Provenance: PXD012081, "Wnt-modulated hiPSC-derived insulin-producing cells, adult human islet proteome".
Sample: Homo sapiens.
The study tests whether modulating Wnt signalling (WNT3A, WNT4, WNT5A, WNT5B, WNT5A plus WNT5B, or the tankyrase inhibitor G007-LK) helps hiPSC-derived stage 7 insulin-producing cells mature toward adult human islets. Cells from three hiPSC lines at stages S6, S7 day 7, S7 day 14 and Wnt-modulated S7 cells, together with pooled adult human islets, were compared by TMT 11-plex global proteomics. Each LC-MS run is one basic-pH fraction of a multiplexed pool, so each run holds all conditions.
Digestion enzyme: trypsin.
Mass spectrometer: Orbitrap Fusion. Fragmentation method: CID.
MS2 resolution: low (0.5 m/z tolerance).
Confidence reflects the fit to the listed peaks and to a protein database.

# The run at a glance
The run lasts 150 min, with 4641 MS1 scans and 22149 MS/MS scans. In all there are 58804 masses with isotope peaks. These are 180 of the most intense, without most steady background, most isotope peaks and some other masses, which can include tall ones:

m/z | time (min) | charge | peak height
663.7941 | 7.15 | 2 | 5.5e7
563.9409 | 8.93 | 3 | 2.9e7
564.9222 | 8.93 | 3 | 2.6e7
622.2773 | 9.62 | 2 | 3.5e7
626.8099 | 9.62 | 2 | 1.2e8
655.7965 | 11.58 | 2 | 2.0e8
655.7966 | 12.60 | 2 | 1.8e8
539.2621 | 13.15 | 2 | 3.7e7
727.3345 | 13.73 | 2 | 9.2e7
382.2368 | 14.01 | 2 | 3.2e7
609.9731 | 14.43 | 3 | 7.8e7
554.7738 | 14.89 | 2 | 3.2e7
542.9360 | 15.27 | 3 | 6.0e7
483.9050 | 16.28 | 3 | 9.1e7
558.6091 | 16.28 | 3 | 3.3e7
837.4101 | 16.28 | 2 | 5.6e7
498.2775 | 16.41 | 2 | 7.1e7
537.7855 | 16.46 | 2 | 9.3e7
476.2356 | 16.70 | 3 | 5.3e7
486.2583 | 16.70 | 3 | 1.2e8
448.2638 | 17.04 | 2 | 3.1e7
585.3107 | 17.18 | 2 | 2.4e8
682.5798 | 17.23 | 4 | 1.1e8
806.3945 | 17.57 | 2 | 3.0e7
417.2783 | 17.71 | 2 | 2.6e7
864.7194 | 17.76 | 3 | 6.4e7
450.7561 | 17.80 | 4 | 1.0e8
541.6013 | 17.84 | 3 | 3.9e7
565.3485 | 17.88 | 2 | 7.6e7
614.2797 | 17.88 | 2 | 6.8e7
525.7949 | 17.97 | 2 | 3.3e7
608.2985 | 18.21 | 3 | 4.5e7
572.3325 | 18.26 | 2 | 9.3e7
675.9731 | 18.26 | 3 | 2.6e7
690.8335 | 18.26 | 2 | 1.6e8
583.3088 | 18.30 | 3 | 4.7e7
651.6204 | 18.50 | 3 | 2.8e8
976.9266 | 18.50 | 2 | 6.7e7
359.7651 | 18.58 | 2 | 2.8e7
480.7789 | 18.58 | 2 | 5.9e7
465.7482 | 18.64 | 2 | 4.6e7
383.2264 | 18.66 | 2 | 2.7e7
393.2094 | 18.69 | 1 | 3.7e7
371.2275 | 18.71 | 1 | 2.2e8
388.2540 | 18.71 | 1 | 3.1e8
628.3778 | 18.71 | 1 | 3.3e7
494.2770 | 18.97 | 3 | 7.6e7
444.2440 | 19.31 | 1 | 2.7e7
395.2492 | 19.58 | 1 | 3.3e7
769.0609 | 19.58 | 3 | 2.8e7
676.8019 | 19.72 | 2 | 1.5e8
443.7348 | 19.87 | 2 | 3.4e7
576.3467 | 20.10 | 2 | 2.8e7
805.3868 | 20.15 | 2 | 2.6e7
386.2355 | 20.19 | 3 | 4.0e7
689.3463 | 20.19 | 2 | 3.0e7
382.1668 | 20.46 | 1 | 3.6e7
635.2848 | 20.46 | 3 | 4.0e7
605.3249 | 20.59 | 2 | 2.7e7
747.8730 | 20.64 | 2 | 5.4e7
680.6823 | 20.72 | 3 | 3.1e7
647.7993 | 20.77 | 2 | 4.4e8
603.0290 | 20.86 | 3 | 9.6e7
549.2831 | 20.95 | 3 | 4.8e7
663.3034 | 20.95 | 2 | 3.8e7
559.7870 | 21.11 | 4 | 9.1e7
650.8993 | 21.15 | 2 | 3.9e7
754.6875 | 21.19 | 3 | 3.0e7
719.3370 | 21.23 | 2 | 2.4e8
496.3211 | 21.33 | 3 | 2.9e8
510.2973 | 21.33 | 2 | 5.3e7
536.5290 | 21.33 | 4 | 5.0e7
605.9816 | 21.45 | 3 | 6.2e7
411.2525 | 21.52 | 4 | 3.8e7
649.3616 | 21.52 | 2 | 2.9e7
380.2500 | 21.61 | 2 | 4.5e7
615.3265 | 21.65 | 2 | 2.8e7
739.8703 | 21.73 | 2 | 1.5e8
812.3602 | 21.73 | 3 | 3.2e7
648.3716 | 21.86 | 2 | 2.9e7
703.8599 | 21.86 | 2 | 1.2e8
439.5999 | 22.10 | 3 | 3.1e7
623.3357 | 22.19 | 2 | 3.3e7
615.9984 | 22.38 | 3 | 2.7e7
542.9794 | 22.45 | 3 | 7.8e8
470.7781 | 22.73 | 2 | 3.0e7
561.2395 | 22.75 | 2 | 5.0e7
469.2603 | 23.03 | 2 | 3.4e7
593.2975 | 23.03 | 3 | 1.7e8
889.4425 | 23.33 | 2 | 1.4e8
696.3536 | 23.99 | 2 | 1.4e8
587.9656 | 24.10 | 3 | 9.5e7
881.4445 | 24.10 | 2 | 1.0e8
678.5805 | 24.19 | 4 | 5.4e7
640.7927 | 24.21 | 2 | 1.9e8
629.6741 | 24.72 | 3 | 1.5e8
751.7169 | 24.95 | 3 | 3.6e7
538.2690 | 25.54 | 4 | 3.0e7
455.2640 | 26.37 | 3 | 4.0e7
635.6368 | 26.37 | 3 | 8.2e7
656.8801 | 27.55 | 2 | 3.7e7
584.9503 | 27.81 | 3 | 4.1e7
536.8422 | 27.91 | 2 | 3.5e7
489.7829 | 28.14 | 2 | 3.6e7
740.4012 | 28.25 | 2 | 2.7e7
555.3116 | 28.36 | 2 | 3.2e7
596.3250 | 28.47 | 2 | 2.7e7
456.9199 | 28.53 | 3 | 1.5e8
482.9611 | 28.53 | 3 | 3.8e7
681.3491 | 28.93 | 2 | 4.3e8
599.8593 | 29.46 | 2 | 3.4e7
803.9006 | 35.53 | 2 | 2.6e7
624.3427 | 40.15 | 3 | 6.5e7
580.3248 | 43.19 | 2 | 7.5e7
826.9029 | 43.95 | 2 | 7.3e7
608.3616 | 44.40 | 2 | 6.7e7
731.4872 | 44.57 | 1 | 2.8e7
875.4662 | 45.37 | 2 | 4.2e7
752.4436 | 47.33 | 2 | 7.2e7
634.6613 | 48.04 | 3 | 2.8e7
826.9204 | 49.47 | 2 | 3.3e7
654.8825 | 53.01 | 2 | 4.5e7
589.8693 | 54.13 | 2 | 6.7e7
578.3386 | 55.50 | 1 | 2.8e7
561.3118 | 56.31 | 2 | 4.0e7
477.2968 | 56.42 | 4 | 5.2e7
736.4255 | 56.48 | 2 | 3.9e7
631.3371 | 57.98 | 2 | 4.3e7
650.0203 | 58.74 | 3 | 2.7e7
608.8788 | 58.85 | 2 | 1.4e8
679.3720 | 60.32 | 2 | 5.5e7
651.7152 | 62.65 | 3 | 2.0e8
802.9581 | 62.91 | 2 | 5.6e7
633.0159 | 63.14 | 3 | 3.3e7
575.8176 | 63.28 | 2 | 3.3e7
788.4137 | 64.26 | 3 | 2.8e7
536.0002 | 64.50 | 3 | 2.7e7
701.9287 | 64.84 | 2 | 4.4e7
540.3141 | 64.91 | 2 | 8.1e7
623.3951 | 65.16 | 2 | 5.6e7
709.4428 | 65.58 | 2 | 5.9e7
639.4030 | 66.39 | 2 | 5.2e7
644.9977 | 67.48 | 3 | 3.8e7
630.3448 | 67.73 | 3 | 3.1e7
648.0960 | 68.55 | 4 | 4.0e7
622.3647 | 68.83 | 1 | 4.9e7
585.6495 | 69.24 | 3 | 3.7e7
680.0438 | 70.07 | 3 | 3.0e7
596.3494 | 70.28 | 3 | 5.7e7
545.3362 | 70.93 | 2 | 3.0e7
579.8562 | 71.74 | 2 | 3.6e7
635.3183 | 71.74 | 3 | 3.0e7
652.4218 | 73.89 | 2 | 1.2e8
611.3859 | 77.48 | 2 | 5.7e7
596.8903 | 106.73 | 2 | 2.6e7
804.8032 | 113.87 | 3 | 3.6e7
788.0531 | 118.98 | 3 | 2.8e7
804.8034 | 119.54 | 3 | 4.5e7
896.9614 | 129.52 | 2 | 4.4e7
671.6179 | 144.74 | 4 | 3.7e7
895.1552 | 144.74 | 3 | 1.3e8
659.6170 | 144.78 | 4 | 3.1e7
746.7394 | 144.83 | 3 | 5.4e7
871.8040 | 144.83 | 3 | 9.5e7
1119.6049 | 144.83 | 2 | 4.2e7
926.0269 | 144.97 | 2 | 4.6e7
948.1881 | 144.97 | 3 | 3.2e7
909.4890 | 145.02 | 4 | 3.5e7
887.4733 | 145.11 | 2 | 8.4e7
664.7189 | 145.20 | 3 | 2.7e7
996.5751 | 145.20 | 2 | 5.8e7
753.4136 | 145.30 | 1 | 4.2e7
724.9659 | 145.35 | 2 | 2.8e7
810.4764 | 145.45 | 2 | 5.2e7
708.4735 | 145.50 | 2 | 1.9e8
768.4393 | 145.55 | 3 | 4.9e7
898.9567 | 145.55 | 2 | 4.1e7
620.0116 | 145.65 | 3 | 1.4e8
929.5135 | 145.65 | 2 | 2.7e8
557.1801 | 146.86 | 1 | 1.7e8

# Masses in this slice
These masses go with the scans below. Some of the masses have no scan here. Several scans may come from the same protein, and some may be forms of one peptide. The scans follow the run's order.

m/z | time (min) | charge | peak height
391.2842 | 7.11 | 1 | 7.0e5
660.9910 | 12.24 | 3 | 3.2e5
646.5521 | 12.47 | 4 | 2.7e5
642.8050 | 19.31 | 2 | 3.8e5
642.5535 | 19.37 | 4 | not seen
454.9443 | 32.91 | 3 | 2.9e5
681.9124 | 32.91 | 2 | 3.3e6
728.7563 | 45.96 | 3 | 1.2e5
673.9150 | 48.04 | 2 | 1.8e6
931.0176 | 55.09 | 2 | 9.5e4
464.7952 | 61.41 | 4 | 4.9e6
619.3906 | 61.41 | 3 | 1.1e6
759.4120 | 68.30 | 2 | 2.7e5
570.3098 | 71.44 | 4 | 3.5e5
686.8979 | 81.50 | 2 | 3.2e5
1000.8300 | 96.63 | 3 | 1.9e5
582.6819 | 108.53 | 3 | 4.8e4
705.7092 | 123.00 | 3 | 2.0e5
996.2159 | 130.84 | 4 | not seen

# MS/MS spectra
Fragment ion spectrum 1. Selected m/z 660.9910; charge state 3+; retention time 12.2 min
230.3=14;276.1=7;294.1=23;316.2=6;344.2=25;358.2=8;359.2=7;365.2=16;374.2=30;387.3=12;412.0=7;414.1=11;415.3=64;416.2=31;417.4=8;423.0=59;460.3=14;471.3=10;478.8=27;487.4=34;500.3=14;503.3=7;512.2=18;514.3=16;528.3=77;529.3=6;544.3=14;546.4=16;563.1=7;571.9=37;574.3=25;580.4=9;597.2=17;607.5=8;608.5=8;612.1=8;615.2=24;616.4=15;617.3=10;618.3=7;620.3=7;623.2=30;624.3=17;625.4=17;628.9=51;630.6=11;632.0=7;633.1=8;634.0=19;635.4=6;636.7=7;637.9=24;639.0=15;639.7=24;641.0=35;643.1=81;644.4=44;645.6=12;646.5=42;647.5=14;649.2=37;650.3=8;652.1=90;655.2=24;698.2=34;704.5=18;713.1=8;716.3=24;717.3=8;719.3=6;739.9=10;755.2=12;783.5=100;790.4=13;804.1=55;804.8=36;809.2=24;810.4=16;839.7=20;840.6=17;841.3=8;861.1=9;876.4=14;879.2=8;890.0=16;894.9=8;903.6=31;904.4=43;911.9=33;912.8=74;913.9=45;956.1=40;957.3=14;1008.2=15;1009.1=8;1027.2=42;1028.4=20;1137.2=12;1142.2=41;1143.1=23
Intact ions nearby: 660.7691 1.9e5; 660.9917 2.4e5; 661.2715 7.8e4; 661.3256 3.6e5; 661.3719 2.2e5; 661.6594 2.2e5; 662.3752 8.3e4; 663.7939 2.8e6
Peak annotations: y_14^2+ 783.5 | y_7^2+ or y_10^3+ 423.0 | b_15^2+ 904.4 | b_13^2+ 804.8 | y_8^2+ 487.4 | y_3 374.2 | y_5 574.3 | parent-H2O^3+ 655.2 | b_5 615.2 | b_6 716.3 | b_11^2+ 704.5 | b_5-H2O 597.2 | b_4 544.3 | y_13^2+ 755.2 | b_12^2+ 739.9 | b_6 M+1 717.3 | b_15-H2O^2+ 894.9 | y_4 503.3 | y_12^2+ 719.3
Assignment: [TMT6plex]-ADGAATYEENRAEAQR
Estimated confidence: firm

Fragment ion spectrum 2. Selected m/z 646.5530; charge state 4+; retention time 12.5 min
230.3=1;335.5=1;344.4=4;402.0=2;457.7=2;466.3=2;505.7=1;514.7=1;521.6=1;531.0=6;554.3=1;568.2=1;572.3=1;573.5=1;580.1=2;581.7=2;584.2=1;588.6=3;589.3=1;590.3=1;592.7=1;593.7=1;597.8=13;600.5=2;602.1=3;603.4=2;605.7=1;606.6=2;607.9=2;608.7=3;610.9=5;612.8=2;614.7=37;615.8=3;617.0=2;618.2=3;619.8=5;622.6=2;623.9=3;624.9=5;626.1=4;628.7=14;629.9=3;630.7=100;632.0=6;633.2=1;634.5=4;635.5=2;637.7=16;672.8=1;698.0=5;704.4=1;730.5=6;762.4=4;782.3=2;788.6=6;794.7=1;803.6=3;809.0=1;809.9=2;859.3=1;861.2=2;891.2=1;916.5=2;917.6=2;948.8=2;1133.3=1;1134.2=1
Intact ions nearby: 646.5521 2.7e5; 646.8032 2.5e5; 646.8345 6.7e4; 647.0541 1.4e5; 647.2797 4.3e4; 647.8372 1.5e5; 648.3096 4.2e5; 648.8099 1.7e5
Peak annotations: y_8^2+ 531.0 | b_9^2+ 762.4 | y_5^2+ 344.4 | y_9^2+ 588.6 | y_13^2+ 803.6
Assignment: [TMT6plex]-M[Oxidation]DK[TMT6plex]EEGDEDEEDEVQRR
Estimated confidence: good

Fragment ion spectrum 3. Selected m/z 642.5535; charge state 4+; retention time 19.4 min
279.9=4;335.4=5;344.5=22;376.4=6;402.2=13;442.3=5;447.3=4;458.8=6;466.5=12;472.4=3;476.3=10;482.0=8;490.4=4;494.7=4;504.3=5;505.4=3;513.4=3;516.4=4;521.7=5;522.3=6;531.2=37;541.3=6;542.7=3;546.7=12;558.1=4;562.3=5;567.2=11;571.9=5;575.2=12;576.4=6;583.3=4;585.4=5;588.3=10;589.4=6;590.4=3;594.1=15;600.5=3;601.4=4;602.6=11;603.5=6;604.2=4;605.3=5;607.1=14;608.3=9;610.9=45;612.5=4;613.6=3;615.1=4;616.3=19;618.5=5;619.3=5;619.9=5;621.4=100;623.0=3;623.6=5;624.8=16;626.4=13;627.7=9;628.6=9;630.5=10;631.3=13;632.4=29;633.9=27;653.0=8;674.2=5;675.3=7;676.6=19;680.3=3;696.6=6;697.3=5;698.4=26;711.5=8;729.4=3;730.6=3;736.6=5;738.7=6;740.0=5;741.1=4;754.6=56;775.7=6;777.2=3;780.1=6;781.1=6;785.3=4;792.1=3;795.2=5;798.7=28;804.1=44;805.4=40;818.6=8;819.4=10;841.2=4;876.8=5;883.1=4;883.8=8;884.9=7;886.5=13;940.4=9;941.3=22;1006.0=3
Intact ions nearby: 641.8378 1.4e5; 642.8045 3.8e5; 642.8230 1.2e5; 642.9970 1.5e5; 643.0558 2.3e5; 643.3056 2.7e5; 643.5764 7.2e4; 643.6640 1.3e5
Against scan 2, the neutral mass is about 16.00 Da lighter. The peaks in common include scan 2's y_5^2+, y_8^2+ and y_9^2+. Shifted by that mass, divided by the ion's charge: scan 2's b_9^2+ to 754.6.
Peak annotations: b_9^2+ 754.6 | y_8^2+ 531.2 | b_7^2+ 632.4 | b_16^3+ 798.7 | b_12^2+ 941.3 | y_5^2+ 344.5 | y_7^2+ 466.5 | b_2 476.3 | y_9^2+ 588.3 | b_11^2+ 883.8 | y_10^2+ 653.0
Assignment: [TMT6plex]-MDK[TMT6plex]EEGDEDEEDEVQRR
Estimated confidence: firm

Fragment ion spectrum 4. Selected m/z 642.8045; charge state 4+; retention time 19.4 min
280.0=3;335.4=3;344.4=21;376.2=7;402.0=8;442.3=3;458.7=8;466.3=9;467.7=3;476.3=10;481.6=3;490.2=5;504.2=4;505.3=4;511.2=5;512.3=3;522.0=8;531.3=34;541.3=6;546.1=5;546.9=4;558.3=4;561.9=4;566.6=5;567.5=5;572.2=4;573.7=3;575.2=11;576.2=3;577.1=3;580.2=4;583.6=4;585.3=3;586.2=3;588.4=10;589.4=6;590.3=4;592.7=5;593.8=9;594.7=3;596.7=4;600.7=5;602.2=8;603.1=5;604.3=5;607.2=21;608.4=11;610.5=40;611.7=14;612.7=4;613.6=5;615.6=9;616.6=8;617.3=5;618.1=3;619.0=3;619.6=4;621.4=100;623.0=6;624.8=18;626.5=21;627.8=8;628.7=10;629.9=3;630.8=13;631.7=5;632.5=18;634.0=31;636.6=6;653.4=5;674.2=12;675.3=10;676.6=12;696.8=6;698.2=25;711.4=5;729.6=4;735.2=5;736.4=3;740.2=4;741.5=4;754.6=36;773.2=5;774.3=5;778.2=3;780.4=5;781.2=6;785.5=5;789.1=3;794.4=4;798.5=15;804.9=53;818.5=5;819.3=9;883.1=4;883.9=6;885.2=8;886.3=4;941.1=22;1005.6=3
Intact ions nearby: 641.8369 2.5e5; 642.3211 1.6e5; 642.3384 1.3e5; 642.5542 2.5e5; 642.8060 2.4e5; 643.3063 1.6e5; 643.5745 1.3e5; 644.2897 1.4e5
Peak annotations: b_9^2+ 754.6 | y_15^3+ 698.2 | b_12^2+ 941.1 | y_5^2+ 344.4 | b_7^2+ 632.5 | b_16^3+ 798.5 | b_6^2+ 575.2 | y_9^2+ 588.4 | b_2 476.3 | b_10^2+ 819.3 | y_7^2+ 466.3 | y_4 558.3
Assignment: [TMT6plex]-MDK[TMT6plex]EEGDEDEEDEVQRR at M+1
Estimated confidence: firm

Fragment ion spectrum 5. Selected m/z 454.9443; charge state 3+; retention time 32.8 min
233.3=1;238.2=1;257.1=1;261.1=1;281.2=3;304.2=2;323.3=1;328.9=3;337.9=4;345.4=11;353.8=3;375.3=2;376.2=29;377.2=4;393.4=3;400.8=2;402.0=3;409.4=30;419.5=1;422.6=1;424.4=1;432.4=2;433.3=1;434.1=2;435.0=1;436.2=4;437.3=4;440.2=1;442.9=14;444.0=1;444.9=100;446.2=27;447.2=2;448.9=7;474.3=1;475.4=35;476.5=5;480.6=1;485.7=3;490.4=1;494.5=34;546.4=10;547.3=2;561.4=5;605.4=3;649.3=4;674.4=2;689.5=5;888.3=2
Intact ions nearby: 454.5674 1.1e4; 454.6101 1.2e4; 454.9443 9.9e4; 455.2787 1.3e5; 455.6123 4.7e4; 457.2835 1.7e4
Peak annotations: b_6^2+ 444.9 | y_2 475.4 | b_7^2+ 494.5 | b_5^2+ 409.4 | y_1 376.2 | b_4^2+ 345.4 | y_3 546.4 | b_3 561.4 | y_2 M+1 476.5 | b_4 689.5 | y_4^2+ 337.9 | y_6^2+ 437.3 | y_5^2+ 402.0 | y_4 674.4 | y_3 M+1 547.3
Assignment: [TMT6plex]-M[Oxidation]LAQQAVK[TMT6plex]
Estimated confidence: firm

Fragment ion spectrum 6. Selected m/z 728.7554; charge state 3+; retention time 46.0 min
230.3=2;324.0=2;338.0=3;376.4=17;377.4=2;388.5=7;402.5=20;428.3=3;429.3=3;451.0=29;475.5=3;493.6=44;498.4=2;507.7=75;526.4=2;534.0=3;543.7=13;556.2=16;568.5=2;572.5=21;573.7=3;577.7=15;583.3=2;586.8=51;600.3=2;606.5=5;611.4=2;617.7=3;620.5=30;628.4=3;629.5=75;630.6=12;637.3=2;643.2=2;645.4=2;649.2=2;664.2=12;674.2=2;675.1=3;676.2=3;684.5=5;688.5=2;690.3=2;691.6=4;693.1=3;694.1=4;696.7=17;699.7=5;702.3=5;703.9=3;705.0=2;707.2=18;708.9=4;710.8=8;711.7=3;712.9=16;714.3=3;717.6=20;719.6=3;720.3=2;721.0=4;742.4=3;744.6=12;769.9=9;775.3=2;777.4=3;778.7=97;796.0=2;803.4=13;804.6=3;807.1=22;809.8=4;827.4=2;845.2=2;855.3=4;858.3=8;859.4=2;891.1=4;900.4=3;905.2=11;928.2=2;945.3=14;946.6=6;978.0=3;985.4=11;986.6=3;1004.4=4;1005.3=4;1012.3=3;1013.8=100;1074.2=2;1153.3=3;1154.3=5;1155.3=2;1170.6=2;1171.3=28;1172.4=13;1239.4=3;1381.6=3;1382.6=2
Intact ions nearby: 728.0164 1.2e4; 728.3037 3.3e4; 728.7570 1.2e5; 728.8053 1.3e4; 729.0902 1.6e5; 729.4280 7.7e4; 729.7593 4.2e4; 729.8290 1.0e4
Peak annotations: b_5 1013.8 | b_10^2+ 778.7 | b_5^2+ 507.7 | y_4 629.5 | y_9^2+ 586.8 | b_7^2+ 620.5 | b_4^2+ 451.0 | b_11^2+ 807.1 | y_3 572.5 | b_3^2+ 402.5 | y_1 376.4 | b_6^2+ 556.2 | y_9-H2O^2+ or y_9-NH3^2+ 577.7 | b_3 803.4 | y_4 M+1 630.6 | y_5 744.6 | b_8^2+ 664.2 | b_13^2+ 905.2 | b_10-H2O^2+ or b_10-NH3^2+ 769.9 | b_9^2+ 721.0 | y_11^2+ 691.6 | y_2 475.5 | b_3 M+1 804.6 | y_1 M+1 377.4
Assignment: [TMT6plex]-K[TMT6plex]SEPIPESNDGPVK[TMT6plex]
Estimated confidence: firm

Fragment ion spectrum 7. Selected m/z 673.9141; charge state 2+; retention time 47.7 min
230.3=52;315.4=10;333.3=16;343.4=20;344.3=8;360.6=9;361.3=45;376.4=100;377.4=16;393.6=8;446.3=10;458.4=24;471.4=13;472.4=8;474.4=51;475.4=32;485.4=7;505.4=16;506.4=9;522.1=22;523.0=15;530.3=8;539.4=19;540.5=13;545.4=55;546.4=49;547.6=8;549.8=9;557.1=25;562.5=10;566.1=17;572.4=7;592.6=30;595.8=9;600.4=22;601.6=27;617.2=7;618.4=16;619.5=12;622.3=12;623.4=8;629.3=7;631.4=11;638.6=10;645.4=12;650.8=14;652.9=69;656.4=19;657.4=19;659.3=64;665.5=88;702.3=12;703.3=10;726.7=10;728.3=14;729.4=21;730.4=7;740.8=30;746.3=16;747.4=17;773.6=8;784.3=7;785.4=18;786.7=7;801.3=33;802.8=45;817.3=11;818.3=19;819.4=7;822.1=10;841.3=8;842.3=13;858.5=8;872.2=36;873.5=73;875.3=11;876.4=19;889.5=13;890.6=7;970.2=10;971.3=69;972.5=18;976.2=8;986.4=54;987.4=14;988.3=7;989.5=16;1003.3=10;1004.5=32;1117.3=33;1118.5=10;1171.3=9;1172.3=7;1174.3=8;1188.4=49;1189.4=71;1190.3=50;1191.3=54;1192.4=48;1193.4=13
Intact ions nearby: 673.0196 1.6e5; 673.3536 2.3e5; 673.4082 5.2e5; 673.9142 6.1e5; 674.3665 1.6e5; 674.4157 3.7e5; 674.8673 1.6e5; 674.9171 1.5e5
Peak annotations: y_1 376.4 | y_6 873.5 | b_3 545.4 | y_7 986.4 | b_2 474.4 | y_5 802.8 | b_1 361.3 | b_5 801.3 | y_2-NH3 458.4 | y_4-NH3 657.4 | a_1 333.3 | y_1 M+1 377.4 | y_7 M+1 987.4 | a_2 446.3 | a_5 773.6 | b_5-NH3 784.3
Assignment: [TMT6plex]-MLAQQAVK[TMT6plex]
Estimated confidence: firm

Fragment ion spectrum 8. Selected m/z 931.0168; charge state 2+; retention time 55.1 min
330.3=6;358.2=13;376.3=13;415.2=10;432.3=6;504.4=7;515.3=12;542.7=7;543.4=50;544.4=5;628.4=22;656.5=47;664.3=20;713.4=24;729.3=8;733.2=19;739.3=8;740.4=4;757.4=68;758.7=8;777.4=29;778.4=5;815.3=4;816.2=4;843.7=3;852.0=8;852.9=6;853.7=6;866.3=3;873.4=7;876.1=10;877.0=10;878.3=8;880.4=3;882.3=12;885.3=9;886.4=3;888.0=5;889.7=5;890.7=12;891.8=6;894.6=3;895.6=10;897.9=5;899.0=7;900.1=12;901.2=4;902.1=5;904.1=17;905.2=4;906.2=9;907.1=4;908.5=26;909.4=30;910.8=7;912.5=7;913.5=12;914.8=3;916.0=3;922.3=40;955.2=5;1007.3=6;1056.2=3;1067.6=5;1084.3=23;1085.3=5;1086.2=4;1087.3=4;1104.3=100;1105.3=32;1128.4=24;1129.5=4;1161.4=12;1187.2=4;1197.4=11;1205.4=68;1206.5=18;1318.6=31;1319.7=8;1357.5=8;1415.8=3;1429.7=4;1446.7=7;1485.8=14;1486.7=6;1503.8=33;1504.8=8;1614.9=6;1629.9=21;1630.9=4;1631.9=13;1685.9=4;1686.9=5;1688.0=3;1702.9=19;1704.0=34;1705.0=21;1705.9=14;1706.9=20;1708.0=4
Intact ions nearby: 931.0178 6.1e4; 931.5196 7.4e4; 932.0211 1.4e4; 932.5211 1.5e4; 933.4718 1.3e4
Peak annotations: y_7 1104.3 | b_5 757.4 | y_8 1205.4 | b_3 543.4 | b_4 656.5 | parent-H2O^2+ 922.3 | y_11 1503.8 | y_7 M+1 1105.3 | y_9 1318.6 | y_4 777.4 | b_8 1084.3 | a_4 628.4 | y_3 664.3 | y_8 M+1 1206.5 | b_11 1485.8 | b_1 358.2 | y_1 376.3 | a_3 515.3 | b_9 1197.4 | b_2 415.2 | y_5 906.2 | y_11 M+1 1504.8 | b_5-H2O 739.3 | y_9 M+1 1319.7 | b_10 1357.5 | a_5 729.3 | y_10 1446.7 | a_1 330.3 | b_3 M+1 544.4 | b_8 M+1 1085.3 | b_8-NH3 1067.6 | y_4 M+1 778.4 | y_10-NH3 1429.7 | y_5 M+1 907.1
Assignment: [TMT6plex]-QGQITPTELC[Carbamidomethyl]QK[TMT6plex]
Estimated confidence: firm

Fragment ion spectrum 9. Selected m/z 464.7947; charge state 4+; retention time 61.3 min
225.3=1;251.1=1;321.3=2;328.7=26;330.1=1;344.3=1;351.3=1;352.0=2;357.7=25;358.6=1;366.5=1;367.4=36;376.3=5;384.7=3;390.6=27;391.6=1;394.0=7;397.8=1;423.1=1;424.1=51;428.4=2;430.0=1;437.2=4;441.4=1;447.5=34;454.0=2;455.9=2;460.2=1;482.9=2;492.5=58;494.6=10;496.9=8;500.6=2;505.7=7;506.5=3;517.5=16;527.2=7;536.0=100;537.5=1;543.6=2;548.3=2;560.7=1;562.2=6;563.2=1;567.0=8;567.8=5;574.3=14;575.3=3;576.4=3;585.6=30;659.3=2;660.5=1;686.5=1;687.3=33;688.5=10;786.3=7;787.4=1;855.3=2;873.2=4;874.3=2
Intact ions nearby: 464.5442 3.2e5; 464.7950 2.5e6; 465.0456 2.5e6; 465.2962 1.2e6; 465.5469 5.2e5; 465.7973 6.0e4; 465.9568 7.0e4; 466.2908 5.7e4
Peak annotations: y_5^2+ 536.0 | y_4^2+ 492.5 | y_3^2+ 424.1 | y_2^2+ 367.4 | y_8^3+ 447.5 | b_5 687.3 | y_6^2+ 585.6 | y_6^3+ 390.6 | y_5^3+ 357.7 | b_3 517.5 | b_4 574.3 | b_5 M+1 688.5 | b_10^3+ 494.6 | b_6 786.3 | b_8^2+ 505.7 | b_9^2+ 562.2 | y_1 376.3 | b_7^2+ 437.2 | y_6-H2O^2+ 576.4 | b_4 M+1 575.3 | b_6 M+1 787.4
Assignment: [TMT6plex]-TADGIVSHLK[TMT6plex]K[TMT6plex]
Estimated confidence: firm

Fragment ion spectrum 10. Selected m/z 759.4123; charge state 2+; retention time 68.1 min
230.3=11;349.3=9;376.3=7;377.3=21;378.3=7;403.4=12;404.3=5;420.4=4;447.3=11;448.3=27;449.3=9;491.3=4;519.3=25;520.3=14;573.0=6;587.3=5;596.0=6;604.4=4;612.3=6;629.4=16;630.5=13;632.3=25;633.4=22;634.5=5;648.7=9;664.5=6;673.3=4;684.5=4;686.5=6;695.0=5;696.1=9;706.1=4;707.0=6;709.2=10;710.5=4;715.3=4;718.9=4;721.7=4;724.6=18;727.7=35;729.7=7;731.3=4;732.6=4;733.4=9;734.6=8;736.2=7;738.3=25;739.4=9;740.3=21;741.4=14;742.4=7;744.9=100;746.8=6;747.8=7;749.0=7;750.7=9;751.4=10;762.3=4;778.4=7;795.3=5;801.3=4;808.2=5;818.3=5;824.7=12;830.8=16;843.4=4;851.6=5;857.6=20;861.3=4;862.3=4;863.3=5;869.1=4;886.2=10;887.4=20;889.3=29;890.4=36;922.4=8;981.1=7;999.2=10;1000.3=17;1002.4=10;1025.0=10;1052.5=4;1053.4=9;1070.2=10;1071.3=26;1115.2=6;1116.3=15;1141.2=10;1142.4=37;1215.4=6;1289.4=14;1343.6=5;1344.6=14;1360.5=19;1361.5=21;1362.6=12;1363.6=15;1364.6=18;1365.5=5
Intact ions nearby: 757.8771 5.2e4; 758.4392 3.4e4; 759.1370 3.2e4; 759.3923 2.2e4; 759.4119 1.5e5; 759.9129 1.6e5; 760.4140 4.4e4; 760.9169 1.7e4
Peak annotations: b_2 448.3 | b_3 519.3 | b_4 632.3 | b_1 377.3 | y_5 629.4 | y_3 403.4 | parent-H2O^2+ 750.7 | b_2 M+1 449.3 | a_1 349.3 | b_1 M+1 378.3 | y_5-NH3 612.3 | a_2 420.4 | y_9-H2O 1052.5 | a_4 604.4 | a_3 491.3
Assignment: [TMT6plex]-FAALEQPEVER
Estimated confidence: firm

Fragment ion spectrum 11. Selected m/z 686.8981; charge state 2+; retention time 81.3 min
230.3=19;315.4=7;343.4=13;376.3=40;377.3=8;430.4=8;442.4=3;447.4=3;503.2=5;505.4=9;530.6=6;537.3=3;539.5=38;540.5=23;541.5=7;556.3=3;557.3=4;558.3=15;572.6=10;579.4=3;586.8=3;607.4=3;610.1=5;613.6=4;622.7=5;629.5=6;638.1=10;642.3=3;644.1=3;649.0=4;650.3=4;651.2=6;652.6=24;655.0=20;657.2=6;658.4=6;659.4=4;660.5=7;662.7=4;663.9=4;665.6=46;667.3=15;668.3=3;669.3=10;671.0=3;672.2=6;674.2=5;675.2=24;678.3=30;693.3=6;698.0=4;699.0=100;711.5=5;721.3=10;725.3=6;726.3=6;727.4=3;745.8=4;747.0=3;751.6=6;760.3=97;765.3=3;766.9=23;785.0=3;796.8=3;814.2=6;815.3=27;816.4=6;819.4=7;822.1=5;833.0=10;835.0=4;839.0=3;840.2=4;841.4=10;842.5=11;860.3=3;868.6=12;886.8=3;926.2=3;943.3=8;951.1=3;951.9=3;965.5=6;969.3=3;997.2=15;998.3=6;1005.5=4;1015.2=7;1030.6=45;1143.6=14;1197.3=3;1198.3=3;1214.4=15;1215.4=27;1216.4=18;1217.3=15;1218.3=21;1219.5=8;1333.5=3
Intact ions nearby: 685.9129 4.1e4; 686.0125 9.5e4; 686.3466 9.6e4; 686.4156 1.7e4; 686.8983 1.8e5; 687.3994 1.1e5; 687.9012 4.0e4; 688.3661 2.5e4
Peak annotations: y_6 1030.6 | y_1 376.3 | parent-H2O^2+ 678.3 | y_4 815.3 | y_3 652.6 | b_3 558.3 | b_1 343.4 | b_5 868.6 | b_4 721.3 | y_2 505.4 | b_2 430.4 | y_1 M+1 377.3 | a_1 315.4 | y_4 M+1 816.4
Assignment: [TMT6plex]-LSQYFEK[TMT6plex]
Estimated confidence: firm

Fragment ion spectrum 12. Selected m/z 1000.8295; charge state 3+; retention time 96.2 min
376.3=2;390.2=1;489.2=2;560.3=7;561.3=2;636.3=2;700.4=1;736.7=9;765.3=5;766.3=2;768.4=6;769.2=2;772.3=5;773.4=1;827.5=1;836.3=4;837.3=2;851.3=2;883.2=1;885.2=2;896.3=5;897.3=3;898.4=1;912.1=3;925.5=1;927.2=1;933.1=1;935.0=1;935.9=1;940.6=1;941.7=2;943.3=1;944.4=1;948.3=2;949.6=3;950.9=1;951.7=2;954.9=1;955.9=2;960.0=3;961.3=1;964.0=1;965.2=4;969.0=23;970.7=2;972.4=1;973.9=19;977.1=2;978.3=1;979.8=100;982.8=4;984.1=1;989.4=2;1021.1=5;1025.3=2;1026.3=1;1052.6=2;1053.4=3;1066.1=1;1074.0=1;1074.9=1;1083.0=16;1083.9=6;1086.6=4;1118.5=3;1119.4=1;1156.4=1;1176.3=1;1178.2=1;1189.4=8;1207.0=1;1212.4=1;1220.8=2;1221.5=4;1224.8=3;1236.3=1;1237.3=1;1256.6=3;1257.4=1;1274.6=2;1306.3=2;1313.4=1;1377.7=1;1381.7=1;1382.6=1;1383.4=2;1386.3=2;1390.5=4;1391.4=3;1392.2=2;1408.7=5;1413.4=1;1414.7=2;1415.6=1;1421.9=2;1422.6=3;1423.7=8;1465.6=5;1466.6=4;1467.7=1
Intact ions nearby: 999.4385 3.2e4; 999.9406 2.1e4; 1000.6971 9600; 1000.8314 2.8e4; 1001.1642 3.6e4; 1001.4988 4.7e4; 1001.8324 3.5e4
Peak annotations: b_12^2+ 969.0 | b_14^2+ 1083.0 | y_3 560.3 | y_9^2+ 768.4 | b_4 765.3 | b_5 896.3 | b_10 1465.6 | y_5 836.3 | b_10 M+1 1466.6 | y_15^2+ 1118.5 | b_11^2+ 912.1 | b_5 M+1 897.3 | y_17^2+ 1256.6 | y_3 M+1 561.3 | y_1 376.3 | y_18^2+ 1306.3 | b_4 M+1 766.3 | y_5 M+1 837.3
Assignment: [TMT6plex]-C[Carbamidomethyl]VFEMPNENDK[TMT6plex]LNDM[Oxidation]EPSK[TMT6plex]
Estimated confidence: firm

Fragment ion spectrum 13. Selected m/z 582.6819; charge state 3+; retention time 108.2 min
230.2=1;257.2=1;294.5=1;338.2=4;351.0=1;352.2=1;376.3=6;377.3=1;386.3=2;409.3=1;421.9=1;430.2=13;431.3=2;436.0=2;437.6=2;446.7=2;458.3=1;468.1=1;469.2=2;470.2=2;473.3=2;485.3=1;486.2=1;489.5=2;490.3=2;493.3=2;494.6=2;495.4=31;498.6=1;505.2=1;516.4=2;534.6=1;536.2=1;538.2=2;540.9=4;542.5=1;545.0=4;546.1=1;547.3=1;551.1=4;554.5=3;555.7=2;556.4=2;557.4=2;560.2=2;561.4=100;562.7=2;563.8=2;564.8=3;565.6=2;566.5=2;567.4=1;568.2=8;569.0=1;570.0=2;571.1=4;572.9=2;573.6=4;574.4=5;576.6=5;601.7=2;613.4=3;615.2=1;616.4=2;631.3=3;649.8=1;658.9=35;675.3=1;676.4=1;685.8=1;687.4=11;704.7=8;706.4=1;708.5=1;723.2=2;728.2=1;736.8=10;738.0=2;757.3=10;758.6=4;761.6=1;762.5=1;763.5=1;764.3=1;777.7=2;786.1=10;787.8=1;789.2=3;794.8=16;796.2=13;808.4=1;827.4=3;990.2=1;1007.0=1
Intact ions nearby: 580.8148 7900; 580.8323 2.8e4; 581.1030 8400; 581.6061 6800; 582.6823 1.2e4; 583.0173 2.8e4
Peak annotations: b_7^2+ 658.9 | b_4^2+ 495.4 | y_4 430.2 | b_8^2+ 687.4 | y_7 757.3 | b_10^2+ 786.1 | b_9^2+ 736.8 | y_4 M+1 431.3
Assignment: [TMT6plex]-TK[TMT6plex]WDVLDGVVR
Estimated confidence: firm

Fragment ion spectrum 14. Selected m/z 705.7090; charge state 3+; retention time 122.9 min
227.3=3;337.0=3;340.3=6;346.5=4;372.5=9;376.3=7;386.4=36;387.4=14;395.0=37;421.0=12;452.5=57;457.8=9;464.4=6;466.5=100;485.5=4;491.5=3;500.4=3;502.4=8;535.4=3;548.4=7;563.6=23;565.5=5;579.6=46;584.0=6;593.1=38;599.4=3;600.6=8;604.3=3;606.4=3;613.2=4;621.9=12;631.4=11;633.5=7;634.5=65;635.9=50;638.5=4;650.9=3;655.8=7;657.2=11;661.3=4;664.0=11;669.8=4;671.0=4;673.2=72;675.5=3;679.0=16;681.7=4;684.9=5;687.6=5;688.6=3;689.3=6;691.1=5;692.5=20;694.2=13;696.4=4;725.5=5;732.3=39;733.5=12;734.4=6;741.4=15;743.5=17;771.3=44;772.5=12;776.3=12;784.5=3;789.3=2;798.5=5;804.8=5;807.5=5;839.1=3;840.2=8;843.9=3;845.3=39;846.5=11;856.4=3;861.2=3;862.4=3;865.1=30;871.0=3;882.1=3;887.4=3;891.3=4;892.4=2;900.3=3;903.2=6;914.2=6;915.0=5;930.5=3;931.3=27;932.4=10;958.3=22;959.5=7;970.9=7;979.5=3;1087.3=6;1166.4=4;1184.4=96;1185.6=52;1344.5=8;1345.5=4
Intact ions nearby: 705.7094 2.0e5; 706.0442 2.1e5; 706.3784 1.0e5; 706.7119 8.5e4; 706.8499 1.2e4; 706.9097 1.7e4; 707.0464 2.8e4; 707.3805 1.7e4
Peak annotations: b_6^2+ 466.5 | y_10 1184.4 | y_11^2+ 673.2 | b_4 634.5 | b_9^2+ 635.9 | b_8^2+ 579.6 | b_5 771.3 | y_6 732.3 | y_7 845.3 | y_10^2+ 593.1 | b_5^2+ 386.4 | b_13^2+ 865.1 | b_6 931.3 | y_8 958.3 | b_10^2+ 692.5 | y_12^2+ 741.4 | y_6 M+1 733.5 | y_11-H2O^2+ 664.0 | y_5 631.4 | y_7 M+1 846.5 | b_6 M+1 932.4 | y_11 1344.5 | y_8 M+1 959.5 | b_15^2+ 970.9 | b_12^2+ 807.5 | y_5-H2O 613.2 | y_11 M+1 1345.5
Assignment: [TMT6plex]-SFVAHC[Carbamidomethyl]PELLTEDVIR
Estimated confidence: firm

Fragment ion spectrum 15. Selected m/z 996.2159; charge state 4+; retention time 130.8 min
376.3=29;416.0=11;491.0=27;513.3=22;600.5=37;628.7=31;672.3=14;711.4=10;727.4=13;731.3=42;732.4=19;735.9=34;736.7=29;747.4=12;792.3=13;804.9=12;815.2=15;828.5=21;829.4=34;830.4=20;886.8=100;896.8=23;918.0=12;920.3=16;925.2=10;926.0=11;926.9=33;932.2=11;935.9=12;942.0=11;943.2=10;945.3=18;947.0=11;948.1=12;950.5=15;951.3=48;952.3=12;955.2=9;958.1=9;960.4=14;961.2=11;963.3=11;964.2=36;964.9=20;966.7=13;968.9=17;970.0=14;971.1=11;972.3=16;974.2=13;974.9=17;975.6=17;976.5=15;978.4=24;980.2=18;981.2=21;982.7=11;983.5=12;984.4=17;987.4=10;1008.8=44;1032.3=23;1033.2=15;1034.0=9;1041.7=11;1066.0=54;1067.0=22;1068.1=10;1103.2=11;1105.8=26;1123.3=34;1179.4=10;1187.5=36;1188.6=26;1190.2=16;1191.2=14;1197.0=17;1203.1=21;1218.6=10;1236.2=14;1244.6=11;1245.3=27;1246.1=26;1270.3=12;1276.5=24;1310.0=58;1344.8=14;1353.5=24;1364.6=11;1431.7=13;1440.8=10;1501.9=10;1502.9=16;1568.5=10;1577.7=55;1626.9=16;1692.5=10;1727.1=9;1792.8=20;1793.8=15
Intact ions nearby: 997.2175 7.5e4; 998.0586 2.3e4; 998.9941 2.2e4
Peak annotations: b_13^2+ 886.8 | b_20^2+ 1310.0 | b_16^2+ 1066.0 | b_14^2+ 951.3 | b_15^2+ 1008.8 | y_4 731.3 | y_3 600.5 | b_18^2+ 1187.5 | b_11^2+ 735.9 | b_17^2+ 1123.3 | b_12^2+ 829.4 | b_9^2+ 628.7 | y_1 376.3 | b_7^2+ 491.0 | b_19^2+ 1245.3 | b_21^2+ 1353.5 | y_2 513.3 | y_4 M+1 732.4 | y_6 945.3 | b_19-H2O^2+ 1236.2 | y_12^2+ 747.4 | y_13^2+ 804.9 | y_5^2+ 416.0 | y_17^2+ 1041.7 | b_4 711.4 | y_24^2+ 1501.9
Assignment: [TMT6plex]-VLLRPGDFQSQWDEDDNEDESSSASDVMSHK[TMT6plex]
Estimated confidence: firm

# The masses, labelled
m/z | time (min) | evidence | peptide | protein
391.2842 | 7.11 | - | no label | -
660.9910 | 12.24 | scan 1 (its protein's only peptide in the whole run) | [TMT6plex]-ADGAATYEENRAEAQR | SPHK2 (rests on one peptide)
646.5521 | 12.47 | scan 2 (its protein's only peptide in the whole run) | [TMT6plex]-M[Oxidation]DK[TMT6plex]EEGDEDEEDEVQRR | B4GALNT4 (rests on one peptide)
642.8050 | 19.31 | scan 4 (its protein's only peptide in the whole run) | [TMT6plex]-MDK[TMT6plex]EEGDEDEEDEVQRR at M+1 | B4GALNT4 (rests on one peptide)
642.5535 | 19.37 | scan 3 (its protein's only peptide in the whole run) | [TMT6plex]-MDK[TMT6plex]EEGDEDEEDEVQRR | B4GALNT4 (rests on one peptide)
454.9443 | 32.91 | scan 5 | [TMT6plex]-M[Oxidation]LAQQAVK[TMT6plex] | RPN2
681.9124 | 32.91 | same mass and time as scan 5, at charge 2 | [TMT6plex]-M[Oxidation]LAQQAVK[TMT6plex] | RPN2
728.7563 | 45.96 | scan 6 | [TMT6plex]-K[TMT6plex]SEPIPESNDGPVK[TMT6plex] | PDIA3
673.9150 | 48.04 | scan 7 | [TMT6plex]-MLAQQAVK[TMT6plex] | RPN2
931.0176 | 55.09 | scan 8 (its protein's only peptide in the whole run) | [TMT6plex]-QGQITPTELC[Carbamidomethyl]QK[TMT6plex] | QRSL1 (rests on one peptide)
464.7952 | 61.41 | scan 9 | [TMT6plex]-TADGIVSHLK[TMT6plex]K[TMT6plex] | PDIA3
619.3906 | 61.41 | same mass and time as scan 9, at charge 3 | [TMT6plex]-TADGIVSHLK[TMT6plex]K[TMT6plex] | PDIA3
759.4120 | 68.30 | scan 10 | [TMT6plex]-FAALEQPEVER | MAP2
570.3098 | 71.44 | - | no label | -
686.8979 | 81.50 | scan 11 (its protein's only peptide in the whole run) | [TMT6plex]-LSQYFEK[TMT6plex] | BLTP3A (rests on one peptide)
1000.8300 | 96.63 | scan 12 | [TMT6plex]-C[Carbamidomethyl]VFEMPNENDK[TMT6plex]LNDM[Oxidation]EPSK[TMT6plex] | VAPA
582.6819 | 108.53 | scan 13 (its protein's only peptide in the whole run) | [TMT6plex]-TK[TMT6plex]WDVLDGVVR | NAV2 (rests on one peptide)
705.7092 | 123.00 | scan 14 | [TMT6plex]-SFVAHC[Carbamidomethyl]PELLTEDVIR | HEATR5B
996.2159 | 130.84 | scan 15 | [TMT6plex]-VLLRPGDFQSQWDEDDNEDESSSASDVMSHK[TMT6plex] | RAB11FIP1

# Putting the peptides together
- Scans 6 and 9: 2 peptides of Protein disulfide-isomerase A3 (PDIA3, P30101). These scans cover residues 120-130 and 366-379 of its 505 residues.